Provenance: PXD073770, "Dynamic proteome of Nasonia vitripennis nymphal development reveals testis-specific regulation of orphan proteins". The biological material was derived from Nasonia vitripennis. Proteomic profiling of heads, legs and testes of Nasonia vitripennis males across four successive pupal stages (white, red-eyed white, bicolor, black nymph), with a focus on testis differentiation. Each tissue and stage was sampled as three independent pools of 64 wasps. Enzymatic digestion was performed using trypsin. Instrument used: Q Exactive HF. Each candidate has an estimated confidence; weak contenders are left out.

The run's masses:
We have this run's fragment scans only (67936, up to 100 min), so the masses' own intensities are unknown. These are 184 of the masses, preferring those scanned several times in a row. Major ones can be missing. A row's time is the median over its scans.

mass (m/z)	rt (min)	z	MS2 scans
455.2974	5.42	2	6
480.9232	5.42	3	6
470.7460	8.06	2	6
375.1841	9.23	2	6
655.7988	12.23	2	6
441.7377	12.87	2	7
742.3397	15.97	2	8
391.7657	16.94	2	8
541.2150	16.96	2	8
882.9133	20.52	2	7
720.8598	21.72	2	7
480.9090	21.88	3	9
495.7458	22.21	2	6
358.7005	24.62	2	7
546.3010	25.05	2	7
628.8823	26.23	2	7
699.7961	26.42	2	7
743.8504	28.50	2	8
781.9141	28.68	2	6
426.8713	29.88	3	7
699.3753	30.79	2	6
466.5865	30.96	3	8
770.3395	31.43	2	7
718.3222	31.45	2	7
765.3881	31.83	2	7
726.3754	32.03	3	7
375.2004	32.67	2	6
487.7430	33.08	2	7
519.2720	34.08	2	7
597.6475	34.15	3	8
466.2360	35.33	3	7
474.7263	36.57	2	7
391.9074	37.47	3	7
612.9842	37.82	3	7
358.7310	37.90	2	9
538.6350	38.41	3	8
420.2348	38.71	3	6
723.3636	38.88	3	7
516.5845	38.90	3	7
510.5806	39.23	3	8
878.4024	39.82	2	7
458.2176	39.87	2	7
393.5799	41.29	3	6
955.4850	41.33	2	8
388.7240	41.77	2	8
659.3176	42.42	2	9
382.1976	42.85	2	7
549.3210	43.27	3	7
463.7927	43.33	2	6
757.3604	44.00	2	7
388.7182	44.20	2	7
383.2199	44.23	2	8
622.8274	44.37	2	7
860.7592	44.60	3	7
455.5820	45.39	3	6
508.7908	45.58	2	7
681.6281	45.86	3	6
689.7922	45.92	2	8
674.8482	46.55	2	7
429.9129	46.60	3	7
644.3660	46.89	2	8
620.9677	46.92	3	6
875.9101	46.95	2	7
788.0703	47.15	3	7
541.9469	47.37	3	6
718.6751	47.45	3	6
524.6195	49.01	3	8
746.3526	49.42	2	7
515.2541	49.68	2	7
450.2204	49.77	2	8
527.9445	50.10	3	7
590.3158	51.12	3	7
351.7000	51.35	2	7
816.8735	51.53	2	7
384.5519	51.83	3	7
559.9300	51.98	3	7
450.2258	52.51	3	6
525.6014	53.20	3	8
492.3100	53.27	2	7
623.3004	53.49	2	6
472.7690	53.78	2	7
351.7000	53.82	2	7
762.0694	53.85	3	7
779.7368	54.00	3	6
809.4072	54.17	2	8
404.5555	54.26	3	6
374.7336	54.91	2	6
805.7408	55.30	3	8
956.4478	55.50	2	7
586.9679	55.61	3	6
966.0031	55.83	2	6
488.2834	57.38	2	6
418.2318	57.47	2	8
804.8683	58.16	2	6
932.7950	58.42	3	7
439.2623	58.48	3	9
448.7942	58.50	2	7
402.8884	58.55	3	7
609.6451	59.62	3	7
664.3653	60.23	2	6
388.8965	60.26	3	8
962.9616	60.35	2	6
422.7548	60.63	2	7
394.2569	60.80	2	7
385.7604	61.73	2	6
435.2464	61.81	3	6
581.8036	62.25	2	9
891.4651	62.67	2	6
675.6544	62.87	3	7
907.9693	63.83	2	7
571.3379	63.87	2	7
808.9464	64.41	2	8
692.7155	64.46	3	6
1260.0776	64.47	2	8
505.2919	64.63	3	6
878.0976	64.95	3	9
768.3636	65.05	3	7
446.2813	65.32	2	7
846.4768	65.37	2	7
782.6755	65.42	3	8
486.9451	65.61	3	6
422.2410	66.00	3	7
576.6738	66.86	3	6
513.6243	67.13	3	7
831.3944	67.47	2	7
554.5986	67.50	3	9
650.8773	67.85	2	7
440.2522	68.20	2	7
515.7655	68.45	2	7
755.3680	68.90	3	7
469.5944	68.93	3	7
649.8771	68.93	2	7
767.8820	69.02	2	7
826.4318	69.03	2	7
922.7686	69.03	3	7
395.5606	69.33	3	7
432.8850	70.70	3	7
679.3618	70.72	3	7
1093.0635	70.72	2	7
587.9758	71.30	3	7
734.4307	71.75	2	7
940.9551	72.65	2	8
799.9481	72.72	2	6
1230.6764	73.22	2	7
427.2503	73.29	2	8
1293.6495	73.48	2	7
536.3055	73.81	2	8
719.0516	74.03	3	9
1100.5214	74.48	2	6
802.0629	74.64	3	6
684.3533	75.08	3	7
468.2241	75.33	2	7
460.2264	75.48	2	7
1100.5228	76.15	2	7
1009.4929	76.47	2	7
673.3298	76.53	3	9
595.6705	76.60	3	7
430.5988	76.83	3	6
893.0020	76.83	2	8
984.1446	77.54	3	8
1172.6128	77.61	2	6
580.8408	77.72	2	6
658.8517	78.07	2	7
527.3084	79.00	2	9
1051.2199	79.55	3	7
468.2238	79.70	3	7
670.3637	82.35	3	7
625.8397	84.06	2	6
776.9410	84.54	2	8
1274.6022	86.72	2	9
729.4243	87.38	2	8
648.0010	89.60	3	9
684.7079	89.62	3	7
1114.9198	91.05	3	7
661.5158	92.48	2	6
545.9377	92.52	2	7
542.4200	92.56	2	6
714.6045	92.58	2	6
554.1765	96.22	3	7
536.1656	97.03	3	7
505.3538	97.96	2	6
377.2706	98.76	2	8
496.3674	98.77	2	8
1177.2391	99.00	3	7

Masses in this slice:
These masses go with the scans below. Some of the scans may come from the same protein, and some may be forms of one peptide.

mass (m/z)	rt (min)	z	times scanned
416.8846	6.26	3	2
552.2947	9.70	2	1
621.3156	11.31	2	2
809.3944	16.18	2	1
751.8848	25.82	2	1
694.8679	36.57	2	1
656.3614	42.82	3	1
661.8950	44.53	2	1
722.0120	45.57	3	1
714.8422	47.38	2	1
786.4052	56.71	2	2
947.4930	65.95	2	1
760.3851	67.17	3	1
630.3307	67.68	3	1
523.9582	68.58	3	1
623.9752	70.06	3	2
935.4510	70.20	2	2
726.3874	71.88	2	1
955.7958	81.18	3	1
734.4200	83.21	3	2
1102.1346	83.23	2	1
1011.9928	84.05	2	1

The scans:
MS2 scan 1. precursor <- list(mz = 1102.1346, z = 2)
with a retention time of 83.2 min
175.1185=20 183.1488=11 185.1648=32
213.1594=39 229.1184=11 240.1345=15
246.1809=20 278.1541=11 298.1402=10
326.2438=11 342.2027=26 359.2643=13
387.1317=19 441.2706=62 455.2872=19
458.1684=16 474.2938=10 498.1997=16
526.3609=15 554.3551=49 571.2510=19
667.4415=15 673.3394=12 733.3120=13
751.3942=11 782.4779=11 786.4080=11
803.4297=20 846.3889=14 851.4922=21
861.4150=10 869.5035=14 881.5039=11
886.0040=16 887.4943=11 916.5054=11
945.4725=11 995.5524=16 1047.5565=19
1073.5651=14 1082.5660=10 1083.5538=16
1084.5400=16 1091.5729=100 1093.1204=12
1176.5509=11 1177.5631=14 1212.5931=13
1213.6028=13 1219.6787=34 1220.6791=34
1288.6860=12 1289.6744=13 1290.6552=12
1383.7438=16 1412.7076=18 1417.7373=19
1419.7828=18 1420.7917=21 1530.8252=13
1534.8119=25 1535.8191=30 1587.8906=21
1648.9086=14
Leading candidate: VILDLIDSIKPGSVNYDLVK selected as M+2
Match probability: 0.99
Next best: none close
Source protein: Plastin-2 (A0A7M7H9A6)
Annotated peaks:
a2	185.1648
b2	213.1594
int(LD)	229.1184
y2	246.1809
b3	326.2438
int(ILD)	342.2027
y3	359.2643
b4	441.2706
int(ILDL)	455.2872
y4	474.2938
a5	526.3609
b5	554.3551
b6	667.4415
y6	751.3942
b8-H2O	851.4922
b8	869.5035
y10-H2O	1073.5651
y10	1091.5729
y11	1219.6787
y11 isotope	1220.6791
y13	1419.7828
y13 isotope	1420.7917
y14	1534.8119
y14 isotope	1535.8191

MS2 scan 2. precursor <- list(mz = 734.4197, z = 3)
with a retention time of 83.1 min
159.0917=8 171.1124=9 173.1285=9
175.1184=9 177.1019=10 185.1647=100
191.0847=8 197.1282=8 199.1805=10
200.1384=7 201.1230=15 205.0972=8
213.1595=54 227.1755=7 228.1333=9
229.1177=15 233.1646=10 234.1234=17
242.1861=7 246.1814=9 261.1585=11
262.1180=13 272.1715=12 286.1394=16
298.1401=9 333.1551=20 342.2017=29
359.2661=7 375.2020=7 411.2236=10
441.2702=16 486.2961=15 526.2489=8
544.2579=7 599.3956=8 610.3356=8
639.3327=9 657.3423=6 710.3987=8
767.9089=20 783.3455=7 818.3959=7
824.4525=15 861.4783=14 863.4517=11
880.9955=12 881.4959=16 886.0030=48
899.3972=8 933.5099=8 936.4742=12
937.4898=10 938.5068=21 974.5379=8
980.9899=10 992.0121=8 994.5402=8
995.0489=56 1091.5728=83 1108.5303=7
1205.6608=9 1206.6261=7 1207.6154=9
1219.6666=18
Leading candidate: VILDLIDSIKPGSVNYDLVK
Match probability: 0.99
Next best: none close
Source protein: Plastin-2 (A0A7M7H9A6)
Annotated peaks:
int(SI-CO)	173.1285
a2	185.1647
int(IL-CO)	199.1805
int(SI)	201.1230
b2	213.1595
int(IL)	227.1755
int(LD)	229.1177
int(IK)	242.1861
y2	246.1814
int(ILD)	342.2017
y3	359.2661
b4	441.2702
y11++	610.3356
y13++	710.3987
y14++	767.9089
y15++	824.4525
y16++	880.9955
y16++ isotope	881.4959
y17++	938.5068
y18++	995.0489
y10	1091.5728
y11	1219.6666

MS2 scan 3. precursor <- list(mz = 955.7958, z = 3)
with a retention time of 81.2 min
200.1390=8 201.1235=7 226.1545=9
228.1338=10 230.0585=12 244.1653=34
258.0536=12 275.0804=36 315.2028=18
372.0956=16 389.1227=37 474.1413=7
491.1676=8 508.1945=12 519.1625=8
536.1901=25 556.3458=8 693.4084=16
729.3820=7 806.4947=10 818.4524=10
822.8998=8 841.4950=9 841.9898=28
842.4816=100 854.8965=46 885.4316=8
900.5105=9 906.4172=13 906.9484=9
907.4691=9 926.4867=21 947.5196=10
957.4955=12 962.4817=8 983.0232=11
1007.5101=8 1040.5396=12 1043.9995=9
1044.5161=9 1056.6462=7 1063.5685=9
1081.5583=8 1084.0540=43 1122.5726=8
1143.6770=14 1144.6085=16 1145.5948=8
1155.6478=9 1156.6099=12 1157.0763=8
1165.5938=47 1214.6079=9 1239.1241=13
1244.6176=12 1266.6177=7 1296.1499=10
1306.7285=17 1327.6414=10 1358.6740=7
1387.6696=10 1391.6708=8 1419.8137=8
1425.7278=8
Leading candidate: C(+57.02)NNFYSDITDSEIYSHLIHQIAPK
Match probability: 0.90
Next best: none close
Source protein: Plastin-2 (A0A7M7H9A6)
Annotated peaks:
y2-H2O	226.1545
y2	244.1653
b2-NH3	258.0536
b2	275.0804
y3	315.2028
b3-NH3	372.0956
b3	389.1227
a4	508.1945
b4-NH3	519.1625
b4	536.1901
y5	556.3458
y6	693.4084
y7	806.4947
y14++	818.4524
y16++	926.4867
y17++	983.0232
y18++	1040.5396
y9	1056.6462
y19++	1084.0540
y10	1143.6770
y20-NH3++	1157.0763
y20++	1165.5938
y21++	1239.1241
y22++	1296.1499
y11	1306.7285
y12	1419.8137

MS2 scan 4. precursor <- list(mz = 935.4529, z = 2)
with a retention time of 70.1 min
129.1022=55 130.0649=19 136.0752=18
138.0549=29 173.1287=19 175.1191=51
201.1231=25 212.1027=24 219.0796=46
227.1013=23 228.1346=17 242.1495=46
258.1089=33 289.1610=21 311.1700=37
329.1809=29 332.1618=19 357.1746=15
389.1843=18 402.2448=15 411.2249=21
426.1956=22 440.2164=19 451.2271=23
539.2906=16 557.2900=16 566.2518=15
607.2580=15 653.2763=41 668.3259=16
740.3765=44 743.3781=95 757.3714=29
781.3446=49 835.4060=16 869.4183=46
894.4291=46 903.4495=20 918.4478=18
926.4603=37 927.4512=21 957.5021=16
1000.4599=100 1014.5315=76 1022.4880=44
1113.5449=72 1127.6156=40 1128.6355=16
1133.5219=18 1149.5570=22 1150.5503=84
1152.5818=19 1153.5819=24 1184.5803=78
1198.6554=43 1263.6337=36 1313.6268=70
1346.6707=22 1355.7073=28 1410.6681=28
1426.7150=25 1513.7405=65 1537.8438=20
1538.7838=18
Leading candidate: EAGVSLEALMESNHLNR
Match probability: 0.99
Next best: none close
Source protein: Plastin-2 (A0A7M7H9A6)
Annotated peaks:
y1	175.1191
int(AGV)	228.1346
b3	258.1089
y2	289.1610
a4	329.1809
b4	357.1746
y3	402.2448
b5-H2O	426.1956
b6	557.2900
b7-H2O	668.3259
y6	740.3765
b8	757.3714
y7	869.4183
precursor-H2O++	926.4603
y8	1000.4599
y9	1113.5449
y10	1184.5803
y11	1313.6268
y12	1426.7150
y13	1513.7405

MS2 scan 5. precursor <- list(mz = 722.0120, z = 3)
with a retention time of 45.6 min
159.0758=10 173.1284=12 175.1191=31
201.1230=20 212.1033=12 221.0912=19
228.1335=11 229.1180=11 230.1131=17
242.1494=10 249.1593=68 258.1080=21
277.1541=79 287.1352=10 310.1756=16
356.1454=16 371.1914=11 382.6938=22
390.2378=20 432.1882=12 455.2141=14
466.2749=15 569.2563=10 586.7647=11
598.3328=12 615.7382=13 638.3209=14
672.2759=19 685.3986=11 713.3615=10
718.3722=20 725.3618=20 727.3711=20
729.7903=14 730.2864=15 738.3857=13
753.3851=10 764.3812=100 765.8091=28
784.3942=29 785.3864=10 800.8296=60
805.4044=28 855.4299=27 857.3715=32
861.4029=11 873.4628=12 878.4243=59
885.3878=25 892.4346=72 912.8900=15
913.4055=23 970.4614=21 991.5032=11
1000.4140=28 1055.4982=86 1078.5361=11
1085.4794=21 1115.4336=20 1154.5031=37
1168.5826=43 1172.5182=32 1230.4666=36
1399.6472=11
Leading candidate: VRVENEGADDSLNPEEVYK selected as M+1
Match probability: 0.99
Next best: none close
Source protein: TOG domain-containing protein (A0A7M7QJL2)
Annotated peaks:
int(EGA)	258.1080
y2	310.1756
int(PEE)	356.1454
y6++	382.6938
int(PEEV)	455.2141
b4-H2O	466.2749
b11++	586.7647
b5	598.3328
b6	727.3711
y6	764.3812
b7	784.3942
b8	855.4299
y7-NH3	861.4029
y7	878.4243
b9	970.4614
y8	991.5032
y9	1078.5361
b10	1085.4794
b11-H2O	1154.5031
b11	1172.5182
b13	1399.6472

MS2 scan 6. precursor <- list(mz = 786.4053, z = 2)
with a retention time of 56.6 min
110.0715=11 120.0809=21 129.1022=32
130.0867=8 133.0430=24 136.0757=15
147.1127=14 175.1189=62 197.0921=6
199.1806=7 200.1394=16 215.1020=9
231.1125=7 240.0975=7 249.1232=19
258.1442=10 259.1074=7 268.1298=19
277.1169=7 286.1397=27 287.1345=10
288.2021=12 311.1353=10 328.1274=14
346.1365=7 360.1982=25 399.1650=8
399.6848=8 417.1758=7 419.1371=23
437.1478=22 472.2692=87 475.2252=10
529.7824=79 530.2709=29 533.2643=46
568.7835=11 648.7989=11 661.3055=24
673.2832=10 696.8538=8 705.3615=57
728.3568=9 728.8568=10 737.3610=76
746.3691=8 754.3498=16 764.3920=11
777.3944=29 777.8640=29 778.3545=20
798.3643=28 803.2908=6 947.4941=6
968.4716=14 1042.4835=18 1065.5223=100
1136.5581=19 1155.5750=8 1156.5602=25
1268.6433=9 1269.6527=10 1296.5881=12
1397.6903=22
Leading candidate: (+42.01)-ATAIDDRQELLER
Match probability: 0.99
Next best: none close
Source protein: Plastin-2 (A0A7M7H9A6)
Annotated peaks:
y1	175.1189
b2-H2O	197.0921
b2	215.1020
a3	258.1442
b3-H2O	268.1298
b3	286.1397
y2-NH3	287.1345
y7++	472.2692
y8++	529.7824
precursor-H2O++	777.3944
b9	1042.4835
y9-NH3	1156.5602
b11	1268.6433
y10-NH3	1269.6527
b12	1397.6903
Another precursor seems to contribute: EFC(+57.02)APGLHWDANR, charge 2, m/z 786.85; its peaks: b2 277.1169, y3 360.1982, b3 437.1478, y4 475.2252, y5 661.3055, y6 798.3643, y8 968.4716, y9 1065.5223, y10 1136.5581, y11 1296.5881

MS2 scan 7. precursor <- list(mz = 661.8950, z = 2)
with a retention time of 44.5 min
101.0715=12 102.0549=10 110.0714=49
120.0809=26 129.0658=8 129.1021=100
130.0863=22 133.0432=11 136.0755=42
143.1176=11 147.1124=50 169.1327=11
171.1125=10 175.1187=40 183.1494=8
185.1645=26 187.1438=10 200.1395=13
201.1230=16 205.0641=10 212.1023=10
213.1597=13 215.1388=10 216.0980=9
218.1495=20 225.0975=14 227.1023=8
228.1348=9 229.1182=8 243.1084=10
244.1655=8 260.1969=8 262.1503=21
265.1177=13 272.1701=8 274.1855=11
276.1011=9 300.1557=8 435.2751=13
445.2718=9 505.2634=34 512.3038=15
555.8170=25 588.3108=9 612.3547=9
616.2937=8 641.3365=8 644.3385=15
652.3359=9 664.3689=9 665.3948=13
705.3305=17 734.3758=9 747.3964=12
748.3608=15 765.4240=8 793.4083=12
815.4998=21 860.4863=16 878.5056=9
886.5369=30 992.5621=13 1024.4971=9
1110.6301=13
Leading candidate: LVSHAGSLINLAK
Match probability: 0.99
Next best: none close
Source protein: Nucleolar protein 58 (100117102, A0A7M7G379)
Annotated peaks:
imm. H	110.0714
y1-H2O	129.1021
y1-NH3	130.0863
y1	147.1124
a2	185.1645
y2-H2O	200.1395
y2-NH3	201.1230
b2	213.1597
int(AGS)	216.0980
y2	218.1495
y4	445.2718
y10++	512.3038
y11++	555.8170
b7	652.3359
b8	765.4240
y8	815.4998
b9-H2O	860.4863
b9	878.5056
y9	886.5369
b10	992.5621
y11	1110.6301

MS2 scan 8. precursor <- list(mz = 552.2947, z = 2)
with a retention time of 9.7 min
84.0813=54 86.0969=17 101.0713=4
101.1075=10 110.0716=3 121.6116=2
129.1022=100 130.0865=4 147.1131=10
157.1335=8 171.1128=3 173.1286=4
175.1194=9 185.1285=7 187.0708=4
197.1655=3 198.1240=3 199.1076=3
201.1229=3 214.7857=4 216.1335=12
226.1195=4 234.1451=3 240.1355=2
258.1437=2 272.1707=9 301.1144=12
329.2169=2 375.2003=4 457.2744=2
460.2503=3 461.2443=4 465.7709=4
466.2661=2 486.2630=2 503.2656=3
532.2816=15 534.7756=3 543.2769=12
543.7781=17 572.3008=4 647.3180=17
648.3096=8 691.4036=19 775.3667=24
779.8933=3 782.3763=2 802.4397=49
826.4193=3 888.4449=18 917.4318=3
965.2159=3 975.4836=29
Leading candidate: KSIQDASQAR
Match probability: 0.99
Next best: none close
Source protein: Uncharacterized protein (A0A7M7GAI9)
Annotated peaks:
imm. K-NH3	84.0813
imm. L/I	86.0969
imm. Q	101.0713
a1	101.1075
y1	175.1194
b2-H2O	198.1240
b2-NH3	199.1076
b2	216.1335
b3	329.2169
b4	457.2744
y4	461.2443
y5	532.2816
precursor-NH3++	543.7781
b5	572.3008
y7	775.3667
y8	888.4449
y9	975.4836

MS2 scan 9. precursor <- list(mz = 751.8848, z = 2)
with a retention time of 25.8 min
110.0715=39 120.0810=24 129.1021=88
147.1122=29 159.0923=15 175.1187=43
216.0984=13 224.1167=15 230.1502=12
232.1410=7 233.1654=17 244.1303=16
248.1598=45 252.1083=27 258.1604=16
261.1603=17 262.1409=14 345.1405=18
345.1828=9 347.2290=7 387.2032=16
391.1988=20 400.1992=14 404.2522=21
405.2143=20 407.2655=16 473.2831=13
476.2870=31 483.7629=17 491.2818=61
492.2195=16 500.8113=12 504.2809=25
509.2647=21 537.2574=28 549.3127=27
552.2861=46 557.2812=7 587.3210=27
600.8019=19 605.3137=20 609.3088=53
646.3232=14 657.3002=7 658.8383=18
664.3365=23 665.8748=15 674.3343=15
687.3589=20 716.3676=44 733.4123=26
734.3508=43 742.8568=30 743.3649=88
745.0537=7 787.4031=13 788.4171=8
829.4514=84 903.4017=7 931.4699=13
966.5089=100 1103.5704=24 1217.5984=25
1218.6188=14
Leading candidate: WVNHHLENAGIGR
Match probability: 0.99
Next best: none close
Source protein: Plastin-2 (A0A7M7H9A6)
Annotated peaks:
imm. H	110.0715
imm. W	159.0923
y1	175.1187
y2	232.1410
int(NH)	252.1083
a2	258.1604
b3	400.1992
y5	473.2831
y9++	483.7629
a4	509.2647
b4	537.2574
y10++	552.2861
y6	587.3210
y11-NH3++	600.8019
y11++	609.3088
b5-NH3	657.3002
y12++	658.8383
y7	716.3676
precursor-NH3++	743.3649
b6	787.4031
y8	829.4514
y9	966.5089
y10	1103.5704
y11	1217.5984

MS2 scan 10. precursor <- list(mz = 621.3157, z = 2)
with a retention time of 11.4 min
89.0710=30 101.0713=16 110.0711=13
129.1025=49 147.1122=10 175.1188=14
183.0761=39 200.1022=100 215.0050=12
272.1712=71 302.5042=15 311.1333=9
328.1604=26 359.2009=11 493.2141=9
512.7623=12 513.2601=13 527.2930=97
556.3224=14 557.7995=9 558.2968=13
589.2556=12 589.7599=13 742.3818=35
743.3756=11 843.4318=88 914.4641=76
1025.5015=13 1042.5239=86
Leading candidate: AQQATSQPASPR
Match probability: 0.99
Next best: none close
Source protein: TOG domain-containing protein (A0A7M7QJL2)
Annotated peaks:
imm. Q	101.0713
y1	175.1188
b2-NH3	183.0761
b2	200.1022
y2	272.1712
b3-NH3	311.1333
b3	328.1604
y3	359.2009
y10-H2O++	512.7623
y10-H2O++ isotope	513.2601
y5	527.2930
y7	742.3818
y8	843.4318
y9	914.4641
y10-NH3	1025.5015
y10	1042.5239

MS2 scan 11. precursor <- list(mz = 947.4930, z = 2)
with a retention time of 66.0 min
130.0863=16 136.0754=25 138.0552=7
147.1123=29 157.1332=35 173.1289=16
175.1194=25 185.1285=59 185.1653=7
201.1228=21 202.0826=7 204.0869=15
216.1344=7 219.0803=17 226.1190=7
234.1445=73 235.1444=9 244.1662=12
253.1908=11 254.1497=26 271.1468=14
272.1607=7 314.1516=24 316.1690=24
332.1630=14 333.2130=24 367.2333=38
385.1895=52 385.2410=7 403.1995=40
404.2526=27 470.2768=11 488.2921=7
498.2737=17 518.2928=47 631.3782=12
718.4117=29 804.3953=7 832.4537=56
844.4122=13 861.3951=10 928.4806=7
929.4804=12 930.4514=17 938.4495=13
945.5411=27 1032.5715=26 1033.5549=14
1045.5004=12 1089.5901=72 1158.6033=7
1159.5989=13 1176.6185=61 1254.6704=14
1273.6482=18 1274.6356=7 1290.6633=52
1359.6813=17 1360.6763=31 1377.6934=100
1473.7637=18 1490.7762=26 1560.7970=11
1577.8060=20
Leading candidate: ALMSLSNSGSINSLNAVSK selected as M+1
Match probability: 0.99
Next best: none close
Source protein: TOG domain-containing protein (A0A7M7QJL2)
Annotated peaks:
y1-NH3	130.0863
y1	147.1123
a2	157.1332
int(SL-CO)	173.1289
b2	185.1285
int(SL)	201.1228
int(SN)	202.0826
y2-H2O	216.1344
int(MS)	219.0803
y2	234.1445
int(LMS-H2O)	314.1516
b3	316.1690
int(LMS)	332.1630
y3	333.2130
b4-H2O	385.1895
b4	403.1995
y4	404.2526
b5-H2O	498.2737
y5	518.2928
y6	631.3782
y7	718.4117
b8	804.3953
y8	832.4537
b10-H2O	930.4514
y9	945.5411
y10	1032.5715
y11	1089.5901
y12-H2O	1158.6033
y12-NH3	1159.5989
y12	1176.6185
y13-NH3	1273.6482
y13	1290.6633
y14-H2O	1359.6813
y14-NH3	1360.6763
y14	1377.6934
y15-NH3	1473.7637
y15	1490.7762
b16	1560.7970
y16	1577.8060

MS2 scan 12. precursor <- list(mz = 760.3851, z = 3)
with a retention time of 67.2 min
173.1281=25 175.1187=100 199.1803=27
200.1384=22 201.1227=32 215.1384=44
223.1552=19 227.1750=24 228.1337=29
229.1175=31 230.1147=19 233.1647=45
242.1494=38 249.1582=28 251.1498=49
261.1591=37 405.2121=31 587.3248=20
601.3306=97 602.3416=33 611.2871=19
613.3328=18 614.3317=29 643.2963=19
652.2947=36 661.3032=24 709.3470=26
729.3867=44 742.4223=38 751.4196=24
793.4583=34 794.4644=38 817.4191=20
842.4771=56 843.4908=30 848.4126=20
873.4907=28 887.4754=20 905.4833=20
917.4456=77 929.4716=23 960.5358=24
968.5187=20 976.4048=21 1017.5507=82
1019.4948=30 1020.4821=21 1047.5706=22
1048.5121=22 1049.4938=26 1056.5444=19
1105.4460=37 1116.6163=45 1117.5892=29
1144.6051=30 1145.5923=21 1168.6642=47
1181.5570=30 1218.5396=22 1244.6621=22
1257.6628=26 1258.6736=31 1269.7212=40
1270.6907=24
Leading candidate: M(+15.99)GHDFRPYISTIIQPTIDR selected as M+3
Match probability: 0.70
Next best: none close
Source protein: TOG domain-containing protein (A0A7M7QJL2), if the peptide is right
Annotated peaks:
y1	175.1187
y5	601.3306
b11-H2O++	652.2947
b11++	661.3032
y6	729.3867
y7	842.4771
y18-NH3++	1056.5444

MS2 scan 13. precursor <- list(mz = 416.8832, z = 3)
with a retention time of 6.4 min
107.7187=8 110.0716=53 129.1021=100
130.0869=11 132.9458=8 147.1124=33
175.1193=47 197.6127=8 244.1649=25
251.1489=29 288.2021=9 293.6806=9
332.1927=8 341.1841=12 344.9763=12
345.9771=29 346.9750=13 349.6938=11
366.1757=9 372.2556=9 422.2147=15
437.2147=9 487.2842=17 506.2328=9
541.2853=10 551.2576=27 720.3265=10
Leading candidate: LHDANPNDKPK
Match probability: 0.99
Next best: none close
Source protein: Uncharacterized protein (A0A7M7GAI9)
Annotated peaks:
imm. H	110.0716
y1-H2O	129.1021
y1-NH3	130.0869
y1	147.1124
y2	244.1649
b2	251.1489
y6-NH3++	341.1841
y6++	349.6938
b3	366.1757
y3	372.2556
b4	437.2147
y4	487.2842
b5	551.2576

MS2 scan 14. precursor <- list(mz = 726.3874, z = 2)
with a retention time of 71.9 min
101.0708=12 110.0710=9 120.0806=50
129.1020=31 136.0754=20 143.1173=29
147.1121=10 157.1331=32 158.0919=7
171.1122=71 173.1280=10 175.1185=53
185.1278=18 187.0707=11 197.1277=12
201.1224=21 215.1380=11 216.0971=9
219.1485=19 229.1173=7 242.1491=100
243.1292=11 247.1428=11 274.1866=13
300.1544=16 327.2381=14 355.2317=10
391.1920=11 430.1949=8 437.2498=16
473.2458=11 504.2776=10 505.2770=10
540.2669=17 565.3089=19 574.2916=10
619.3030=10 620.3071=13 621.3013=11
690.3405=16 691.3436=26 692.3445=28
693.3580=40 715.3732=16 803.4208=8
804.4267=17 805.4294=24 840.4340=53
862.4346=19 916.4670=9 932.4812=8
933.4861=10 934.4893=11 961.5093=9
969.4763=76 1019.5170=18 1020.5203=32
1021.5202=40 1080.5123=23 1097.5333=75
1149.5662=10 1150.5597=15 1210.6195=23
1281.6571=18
Leading candidate: VAALQEFQQYVR
Match probability: 0.99
Next best: none close
Source protein: TOG domain-containing protein (A0A7M7QJL2)
Annotated peaks:
imm. Q	101.0708
imm. F	120.0806
imm. Y	136.0754
a2	143.1173
int(AL-CO)	157.1331
y1-NH3	158.0919
b2	171.1122
y1	175.1185
int(AL)	185.1278
b3	242.1491
y2	274.1866
a4	327.2381
b4	355.2317
y3	437.2498
y8-H2O++	540.2669
y4	565.3089
y6	840.4340
y7	969.4763
y8-NH3	1080.5123
y8	1097.5333
y9	1210.6195
y10	1281.6571

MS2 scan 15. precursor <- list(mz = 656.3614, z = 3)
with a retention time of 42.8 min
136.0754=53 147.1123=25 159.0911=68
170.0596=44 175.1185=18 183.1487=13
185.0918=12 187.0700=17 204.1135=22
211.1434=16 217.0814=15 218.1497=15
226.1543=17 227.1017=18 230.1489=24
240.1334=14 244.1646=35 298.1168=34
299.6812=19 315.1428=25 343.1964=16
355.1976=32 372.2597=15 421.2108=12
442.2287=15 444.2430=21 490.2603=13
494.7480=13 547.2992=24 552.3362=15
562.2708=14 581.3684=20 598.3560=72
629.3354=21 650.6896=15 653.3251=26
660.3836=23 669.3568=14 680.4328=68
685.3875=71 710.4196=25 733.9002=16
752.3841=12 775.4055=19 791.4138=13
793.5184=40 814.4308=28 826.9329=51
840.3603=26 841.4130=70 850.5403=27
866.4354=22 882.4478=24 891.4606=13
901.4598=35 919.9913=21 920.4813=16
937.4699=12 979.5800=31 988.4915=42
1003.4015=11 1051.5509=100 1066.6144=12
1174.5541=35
Leading candidate: KPLIEVIGESSESPEKPK
Match probability: 0.99
Next best: none close
Source protein: Nucleolar protein 58 (100117102, A0A7M7G379)
Annotated peaks:
y1	147.1123
int(PL-CO)	183.1487
int(SP)	185.0918
int(GE)	187.0700
int(PL)	211.1434
int(ES)	217.0814
b4-NH3++	218.1497
b2	226.1543
int(PE)	227.1017
y2	244.1646
y5++	299.6812
y6++	343.1964
int(PEK)	355.1976
y3	372.2597
y8-H2O++	442.2287
y9++	494.7480
int(PLIEV)	552.3362
b5	581.3684
y5	598.3560
precursor-NH3+++	650.6896
b6	680.4328
y6	685.3875
b7	793.5184
y7	814.4308
b8	850.5403
y8	901.4598
y17++	919.9913
b9	979.5800
y9	988.4915
b10	1066.6144
y11	1174.5541

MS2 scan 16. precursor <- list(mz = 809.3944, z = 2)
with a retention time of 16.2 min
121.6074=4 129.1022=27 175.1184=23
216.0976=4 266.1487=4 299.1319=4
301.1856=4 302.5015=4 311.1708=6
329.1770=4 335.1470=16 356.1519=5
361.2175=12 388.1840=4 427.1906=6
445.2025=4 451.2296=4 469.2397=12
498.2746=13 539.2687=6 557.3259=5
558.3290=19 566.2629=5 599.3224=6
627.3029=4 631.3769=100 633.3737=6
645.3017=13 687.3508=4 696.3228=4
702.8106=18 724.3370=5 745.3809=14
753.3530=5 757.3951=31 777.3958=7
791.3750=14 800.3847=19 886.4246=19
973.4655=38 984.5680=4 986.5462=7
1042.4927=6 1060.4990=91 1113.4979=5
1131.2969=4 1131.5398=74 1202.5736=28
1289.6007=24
Leading candidate: LGGTSAASSEGTTHSVR
Match probability: 0.99
Next best: none close
Source protein: Plastin-2 (A0A7M7H9A6)
Annotated peaks:
y1	175.1184
int(GGT)	216.0976
a4	301.1856
b4-H2O	311.1708
b4	329.1770
y3	361.2175
int(TTHS)	427.1906
b6-H2O	469.2397
y4	498.2746
y11++	566.2629
y5	599.3224
b8-H2O	627.3029
y13++	645.3017
y15++	724.3370
y7	757.3951
precursor-H2O++	800.3847
y8	886.4246
y9	973.4655
y10-H2O	1042.4927
y10	1060.4990
y11	1131.5398
y12	1202.5736
y13	1289.6007

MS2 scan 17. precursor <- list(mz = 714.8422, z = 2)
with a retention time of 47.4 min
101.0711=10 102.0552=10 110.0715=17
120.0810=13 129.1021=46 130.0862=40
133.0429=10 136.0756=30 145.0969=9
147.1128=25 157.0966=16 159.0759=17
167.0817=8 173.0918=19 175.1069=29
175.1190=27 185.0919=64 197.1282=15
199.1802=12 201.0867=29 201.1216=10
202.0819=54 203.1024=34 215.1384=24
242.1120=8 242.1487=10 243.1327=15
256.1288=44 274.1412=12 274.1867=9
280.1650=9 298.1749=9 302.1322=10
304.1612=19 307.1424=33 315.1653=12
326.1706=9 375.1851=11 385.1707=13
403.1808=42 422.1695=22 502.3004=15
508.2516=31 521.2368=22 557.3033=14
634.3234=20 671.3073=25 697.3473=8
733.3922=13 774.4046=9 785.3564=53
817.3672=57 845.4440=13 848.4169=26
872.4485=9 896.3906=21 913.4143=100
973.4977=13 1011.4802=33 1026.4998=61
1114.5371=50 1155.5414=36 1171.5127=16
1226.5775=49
Leading candidate: TTAEIQNYGFER
Match probability: 0.99
Next best: none close
Source protein: TOG domain-containing protein (A0A7M7QJL2)
Annotated peaks:
imm. Q	101.0711
imm. E	102.0552
imm. F	120.0810
imm. Y	136.0756
int(TA-CO)	145.0969
int(TA)	173.0918
a2	175.1069
y1	175.1190
b2-H2O	185.0919
int(AE)	201.0867
b2	203.1024
int(EI-CO)	215.1384
int(IQ)	242.1487
int(EI)	243.1327
b3-H2O	256.1288
b3	274.1412
int(TAE)	302.1322
y2	304.1612
a4	375.1851
b4-H2O	385.1707
b4	403.1808
y4	508.2516
y5	671.3073
y6	785.3564
y7-NH3	896.3906
y7	913.4143
y8	1026.4998
y9	1155.5414
y10	1226.5775

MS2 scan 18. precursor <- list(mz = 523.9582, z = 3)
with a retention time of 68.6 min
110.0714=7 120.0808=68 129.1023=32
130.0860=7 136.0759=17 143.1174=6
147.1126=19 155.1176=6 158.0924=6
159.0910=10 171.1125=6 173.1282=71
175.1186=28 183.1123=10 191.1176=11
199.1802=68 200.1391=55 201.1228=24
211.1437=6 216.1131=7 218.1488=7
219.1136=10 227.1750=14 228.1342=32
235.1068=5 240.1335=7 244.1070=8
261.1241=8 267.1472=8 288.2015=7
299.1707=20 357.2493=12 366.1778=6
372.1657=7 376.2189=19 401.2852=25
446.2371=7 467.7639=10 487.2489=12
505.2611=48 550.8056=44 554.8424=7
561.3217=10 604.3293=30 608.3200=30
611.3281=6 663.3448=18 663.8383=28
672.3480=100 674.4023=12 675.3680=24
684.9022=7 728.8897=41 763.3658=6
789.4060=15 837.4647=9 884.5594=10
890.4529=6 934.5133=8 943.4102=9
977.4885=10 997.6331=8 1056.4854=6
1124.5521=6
Leading candidate: LLQDGERIEDLLR
Match probability: 0.99
Next best: none close
Source protein: Plastin-2 (A0A7M7H9A6)
Annotated peaks:
y1-NH3	158.0924
y1	175.1186
a2	199.1802
b2	227.1750
y2	288.2015
y3	401.2852
y9++	550.8056
y10++	608.3200
y11-H2O++	663.3448
y11-NH3++	663.8383
y11++	672.3480
y12++	728.8897
Another precursor seems to contribute: NLAFFSTNAVEGTAK, charge 3, m/z 523.93; its peaks: y1 147.1126, y2 218.1488, b2 228.1342, b3 299.1707, y4 376.2189, b4 446.2371, y5 505.2611, y6 604.3293, y7 675.3680, y8 789.4060, y9 890.4529, y10 977.4885, y11 1124.5521

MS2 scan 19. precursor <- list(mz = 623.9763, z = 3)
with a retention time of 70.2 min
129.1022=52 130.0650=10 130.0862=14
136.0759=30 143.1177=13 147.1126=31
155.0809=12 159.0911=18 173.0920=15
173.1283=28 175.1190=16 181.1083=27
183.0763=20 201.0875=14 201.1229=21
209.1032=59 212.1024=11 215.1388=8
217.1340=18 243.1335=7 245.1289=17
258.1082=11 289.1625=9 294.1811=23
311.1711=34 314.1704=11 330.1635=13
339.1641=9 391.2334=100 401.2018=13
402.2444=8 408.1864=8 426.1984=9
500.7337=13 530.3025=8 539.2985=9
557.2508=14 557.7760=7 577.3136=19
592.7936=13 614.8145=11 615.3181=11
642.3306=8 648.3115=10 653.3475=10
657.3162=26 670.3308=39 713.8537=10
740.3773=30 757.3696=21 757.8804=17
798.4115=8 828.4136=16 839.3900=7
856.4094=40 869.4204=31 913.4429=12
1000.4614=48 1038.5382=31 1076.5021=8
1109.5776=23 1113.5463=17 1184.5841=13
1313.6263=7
The same neutral mass as scan 4, at another charge and at about the same time. The peaks in common include scan 4's y2, y3, y6, y7, y8, y9, y10 and y11.
Leading candidate: EAGVSLEALMESNHLNR
Match probability: 0.99
Next best: none close
Source protein: Plastin-2 (A0A7M7H9A6)
Annotated peaks:
a2	173.0920
y1	175.1190
b2-H2O	183.0763
b2	201.0875
b3	258.1082
y2	289.1625
int(LEA)	314.1704
int(SLE)	330.1635
b4-H2O	339.1641
int(SLEA)	401.2018
y3	402.2444
b5-H2O	426.1984
y8++	500.7337
y4	539.2985
y10++	592.7936
y11-H2O++	648.3115
y5	653.3475
y11++	657.3162
y12++	713.8537
y6	740.3773
b8	757.3696
b16-H2O++	839.3900
y7	869.4204
y8	1000.4614
y9	1113.5463
y10	1184.5841
y11	1313.6263
Another precursor seems to contribute: HASNFLWPFK, charge 2, m/z 623.82; its peaks: y1 147.1126, b2 209.1032, y2 294.1811, y3 391.2334, y4 577.3136, b6 670.3308, b7 856.4094, y8 1038.5382, y9 1109.5776

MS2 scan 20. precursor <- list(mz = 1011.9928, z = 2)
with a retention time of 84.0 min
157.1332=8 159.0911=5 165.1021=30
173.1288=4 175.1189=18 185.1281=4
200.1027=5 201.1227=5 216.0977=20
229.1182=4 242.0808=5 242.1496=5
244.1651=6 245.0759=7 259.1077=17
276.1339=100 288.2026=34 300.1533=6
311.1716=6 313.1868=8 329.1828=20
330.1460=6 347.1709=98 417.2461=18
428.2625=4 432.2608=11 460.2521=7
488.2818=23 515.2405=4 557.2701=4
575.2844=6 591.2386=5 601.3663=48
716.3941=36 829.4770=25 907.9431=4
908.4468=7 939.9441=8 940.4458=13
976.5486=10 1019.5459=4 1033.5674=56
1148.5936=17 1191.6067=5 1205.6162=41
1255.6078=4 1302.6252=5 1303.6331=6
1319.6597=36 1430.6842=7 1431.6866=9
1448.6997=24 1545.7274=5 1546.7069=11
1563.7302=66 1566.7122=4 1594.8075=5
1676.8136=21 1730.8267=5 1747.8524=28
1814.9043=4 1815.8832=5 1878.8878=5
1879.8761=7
Leading candidate: FQAIDENGDGFIDLAELR
Match probability: 0.99
Next best: none close
Source protein: Plastin-2 (A0A7M7H9A6)
Annotated peaks:
int(AI-CO)	157.1332
y1	175.1189
int(AI)	185.1281
int(QA)	200.1027
int(ID-CO)	201.1227
int(ID)	229.1182
int(DE)	245.0759
b2-NH3	259.1077
b2	276.1339
y2	288.2026
int(AID)	300.1533
int(QAI)	313.1868
b3-NH3	330.1460
b3	347.1709
y3	417.2461
a4	432.2608
b4	460.2521
y4	488.2818
b5-H2O	557.2701
b5	575.2844
y5	601.3663
y6	716.3941
y7	829.4770
y8	976.5486
y9	1033.5674
y10	1148.5936
y11	1205.6162
y12-NH3	1302.6252
y12-NH3 isotope	1303.6331
y12	1319.6597
y13-H2O	1430.6842
y13-NH3	1431.6866
y13	1448.6997
y14-H2O	1545.7274
y14-NH3	1546.7069
y14	1563.7302
y15	1676.8136
y16-NH3	1730.8267
y16	1747.8524

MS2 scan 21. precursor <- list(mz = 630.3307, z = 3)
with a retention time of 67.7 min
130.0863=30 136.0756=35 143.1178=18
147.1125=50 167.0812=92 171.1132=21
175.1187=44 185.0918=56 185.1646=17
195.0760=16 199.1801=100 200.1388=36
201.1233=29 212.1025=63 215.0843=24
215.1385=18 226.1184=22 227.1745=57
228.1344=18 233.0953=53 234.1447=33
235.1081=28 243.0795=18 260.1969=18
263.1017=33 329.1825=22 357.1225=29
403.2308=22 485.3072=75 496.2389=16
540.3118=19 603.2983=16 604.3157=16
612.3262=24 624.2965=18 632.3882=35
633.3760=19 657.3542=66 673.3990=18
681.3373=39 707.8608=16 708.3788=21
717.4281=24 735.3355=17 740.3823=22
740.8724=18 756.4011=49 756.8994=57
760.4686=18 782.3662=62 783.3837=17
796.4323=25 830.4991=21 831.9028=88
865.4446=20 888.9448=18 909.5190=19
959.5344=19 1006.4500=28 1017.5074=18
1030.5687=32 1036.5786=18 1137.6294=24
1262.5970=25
Leading candidate: LLVSDVGAKDELMDIDR
Match probability: 0.99
Next best: none close
Source protein: Uncharacterized protein (A0A7M7GAI9)
Annotated peaks:
y1	175.1187
a2	199.1801
b2	227.1745
int(VGA)	228.1344
y3	403.2308
y10++	603.2983
b12-NH3++	612.3262
y12++	681.3373
y14++	782.3662
y15++	831.9028
y8	1006.4500
y11	1262.5970
Another precursor seems to contribute: EMNPNYTEFKFPQIK, charge 3, m/z 629.31; its peaks: y1 147.1125, y2 260.1969, y4 485.3072, y6 760.4686, y8 1036.5786, y9 1137.6294

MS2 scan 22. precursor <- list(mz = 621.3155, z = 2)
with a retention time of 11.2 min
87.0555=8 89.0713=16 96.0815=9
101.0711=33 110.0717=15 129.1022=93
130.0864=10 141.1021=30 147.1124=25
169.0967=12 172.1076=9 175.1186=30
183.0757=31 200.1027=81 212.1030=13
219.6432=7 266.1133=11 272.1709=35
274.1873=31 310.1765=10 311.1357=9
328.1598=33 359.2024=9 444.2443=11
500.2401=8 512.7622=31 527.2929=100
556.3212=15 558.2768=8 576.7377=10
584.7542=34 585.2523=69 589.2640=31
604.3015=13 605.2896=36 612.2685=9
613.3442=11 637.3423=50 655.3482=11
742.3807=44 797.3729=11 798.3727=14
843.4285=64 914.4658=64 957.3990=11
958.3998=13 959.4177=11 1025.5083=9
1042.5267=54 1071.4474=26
The same precursor as scan 10 and at about the same time. Recurring here: scan 10's y1, y2, y3, y5, y7, y8, y9 and y10.
Leading candidate: AQQATSQPASPR
Match probability: 0.99
Next best: none close
Source protein: TOG domain-containing protein (A0A7M7QJL2)
Annotated peaks:
imm. Q	101.0711
int(PA-CO)	141.1021
int(PA)	169.0967
a2	172.1076
y1	175.1186
b2-NH3	183.0757
b2	200.1027
y2	272.1709
b3-NH3	311.1357
b3	328.1598
y3	359.2024
b5	500.2401
y10-H2O++	512.7622
y5	527.2929
y6-H2O	637.3423
y6	655.3482
y7	742.3807
y8	843.4285
y9	914.4658
y10-NH3	1025.5083
y10	1042.5267

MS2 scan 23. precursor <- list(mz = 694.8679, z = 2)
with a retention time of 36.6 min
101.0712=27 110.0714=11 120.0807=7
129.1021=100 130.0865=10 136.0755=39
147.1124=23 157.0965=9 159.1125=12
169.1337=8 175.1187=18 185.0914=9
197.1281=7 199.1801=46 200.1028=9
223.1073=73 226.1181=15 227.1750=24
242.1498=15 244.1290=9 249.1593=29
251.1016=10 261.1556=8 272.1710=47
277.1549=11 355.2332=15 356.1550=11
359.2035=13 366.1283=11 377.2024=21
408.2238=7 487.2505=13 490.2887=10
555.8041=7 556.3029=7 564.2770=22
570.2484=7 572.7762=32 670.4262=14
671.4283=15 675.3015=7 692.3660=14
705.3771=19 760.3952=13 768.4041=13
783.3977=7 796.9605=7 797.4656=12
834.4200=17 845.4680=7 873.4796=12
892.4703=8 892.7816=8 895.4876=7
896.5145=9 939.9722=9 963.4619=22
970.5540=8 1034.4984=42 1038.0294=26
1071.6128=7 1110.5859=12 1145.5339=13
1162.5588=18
Leading candidate: ILQAEESQITEK
Match probability: 0.99
Next best: none close
Source protein: TOG domain-containing protein (A0A7M7QJL2)
Annotated peaks:
imm. Q	101.0712
y1-H2O	129.1021
y1-NH3	130.0865
y1	147.1124
a2	199.1801
b2	227.1750
b3	355.2332
y3	377.2024
y4	490.2887
y10-H2O++	572.7762
y6	705.3771
y7	834.4200
y8	963.4619
y9	1034.4984
y10-NH3	1145.5339
y10	1162.5588

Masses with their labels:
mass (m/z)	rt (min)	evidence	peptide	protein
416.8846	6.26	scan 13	LHDANPNDKPK	Uncharacterized protein (A0A7M7GAI9)
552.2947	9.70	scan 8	KSIQDASQAR	Uncharacterized protein (A0A7M7GAI9)
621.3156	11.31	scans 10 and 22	AQQATSQPASPR	TOG domain-containing protein (A0A7M7QJL2)
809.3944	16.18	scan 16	LGGTSAASSEGTTHSVR	Plastin-2 (A0A7M7H9A6)
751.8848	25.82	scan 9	WVNHHLENAGIGR	Plastin-2 (A0A7M7H9A6)
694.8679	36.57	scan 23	ILQAEESQITEK	TOG domain-containing protein (A0A7M7QJL2)
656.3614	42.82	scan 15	KPLIEVIGESSESPEKPK	Nucleolar protein 58 (A0A7M7G379)
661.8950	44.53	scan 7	LVSHAGSLINLAK	Nucleolar protein 58 (A0A7M7G379)
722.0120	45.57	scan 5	VRVENEGADDSLNPEEVYK selected as M+1	TOG domain-containing protein (A0A7M7QJL2)
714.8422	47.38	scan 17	TTAEIQNYGFER	TOG domain-containing protein (A0A7M7QJL2)
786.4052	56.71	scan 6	(+42.01)-ATAIDDRQELLER	Plastin-2 (A0A7M7H9A6)
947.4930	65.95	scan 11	ALMSLSNSGSINSLNAVSK selected as M+1	TOG domain-containing protein (A0A7M7QJL2)
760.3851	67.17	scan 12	M(+15.99)GHDFRPYISTIIQPTIDR selected as M+3 (uncertain)	TOG domain-containing protein (A0A7M7QJL2), if the peptide is right
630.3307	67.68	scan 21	LLVSDVGAKDELMDIDR	Uncharacterized protein (A0A7M7GAI9)
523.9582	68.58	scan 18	LLQDGERIEDLLR	Plastin-2 (A0A7M7H9A6)
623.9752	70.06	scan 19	EAGVSLEALMESNHLNR	Plastin-2 (A0A7M7H9A6)
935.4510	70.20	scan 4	EAGVSLEALMESNHLNR	Plastin-2 (A0A7M7H9A6)
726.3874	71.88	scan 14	VAALQEFQQYVR	TOG domain-containing protein (A0A7M7QJL2)
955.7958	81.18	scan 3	C(+57.02)NNFYSDITDSEIYSHLIHQIAPK	Plastin-2 (A0A7M7H9A6)
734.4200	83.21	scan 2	VILDLIDSIKPGSVNYDLVK	Plastin-2 (A0A7M7H9A6)
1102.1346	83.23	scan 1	VILDLIDSIKPGSVNYDLVK selected as M+2	Plastin-2 (A0A7M7H9A6)
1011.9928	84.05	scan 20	FQAIDENGDGFIDLAELR	Plastin-2 (A0A7M7H9A6)

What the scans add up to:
- Scans 1, 2, 3, 4, 6, 9, 16, 18, 19 and 20: 8 peptides of Plastin-2 (A0A7M7H9A6). These scans cover residues 2-32, 100-116, 248-260, 270-282, 284-324 and 543-562 of its 640 residues.
- Scans 5, 10, 11, 14, 17, 22 and 23: 6 peptides of TOG domain-containing protein (A0A7M7QJL2). These scans cover residues 550-568, 1117-1135, 1140-1151, 1244-1267 and 1477-1488 of its 1494 residues. Scan 12 may belong here too.
- Scans 7 and 15: 2 peptides of Nucleolar protein 58 (100117102, A0A7M7G379). These scans cover residues 298-310 and 450-467 of its 572 residues.
- Scans 8, 13 and 21: 3 peptides of Uncharacterized protein (A0A7M7GAI9). These scans cover residues 39-48, 114-124 and 234-250 of its 440 residues.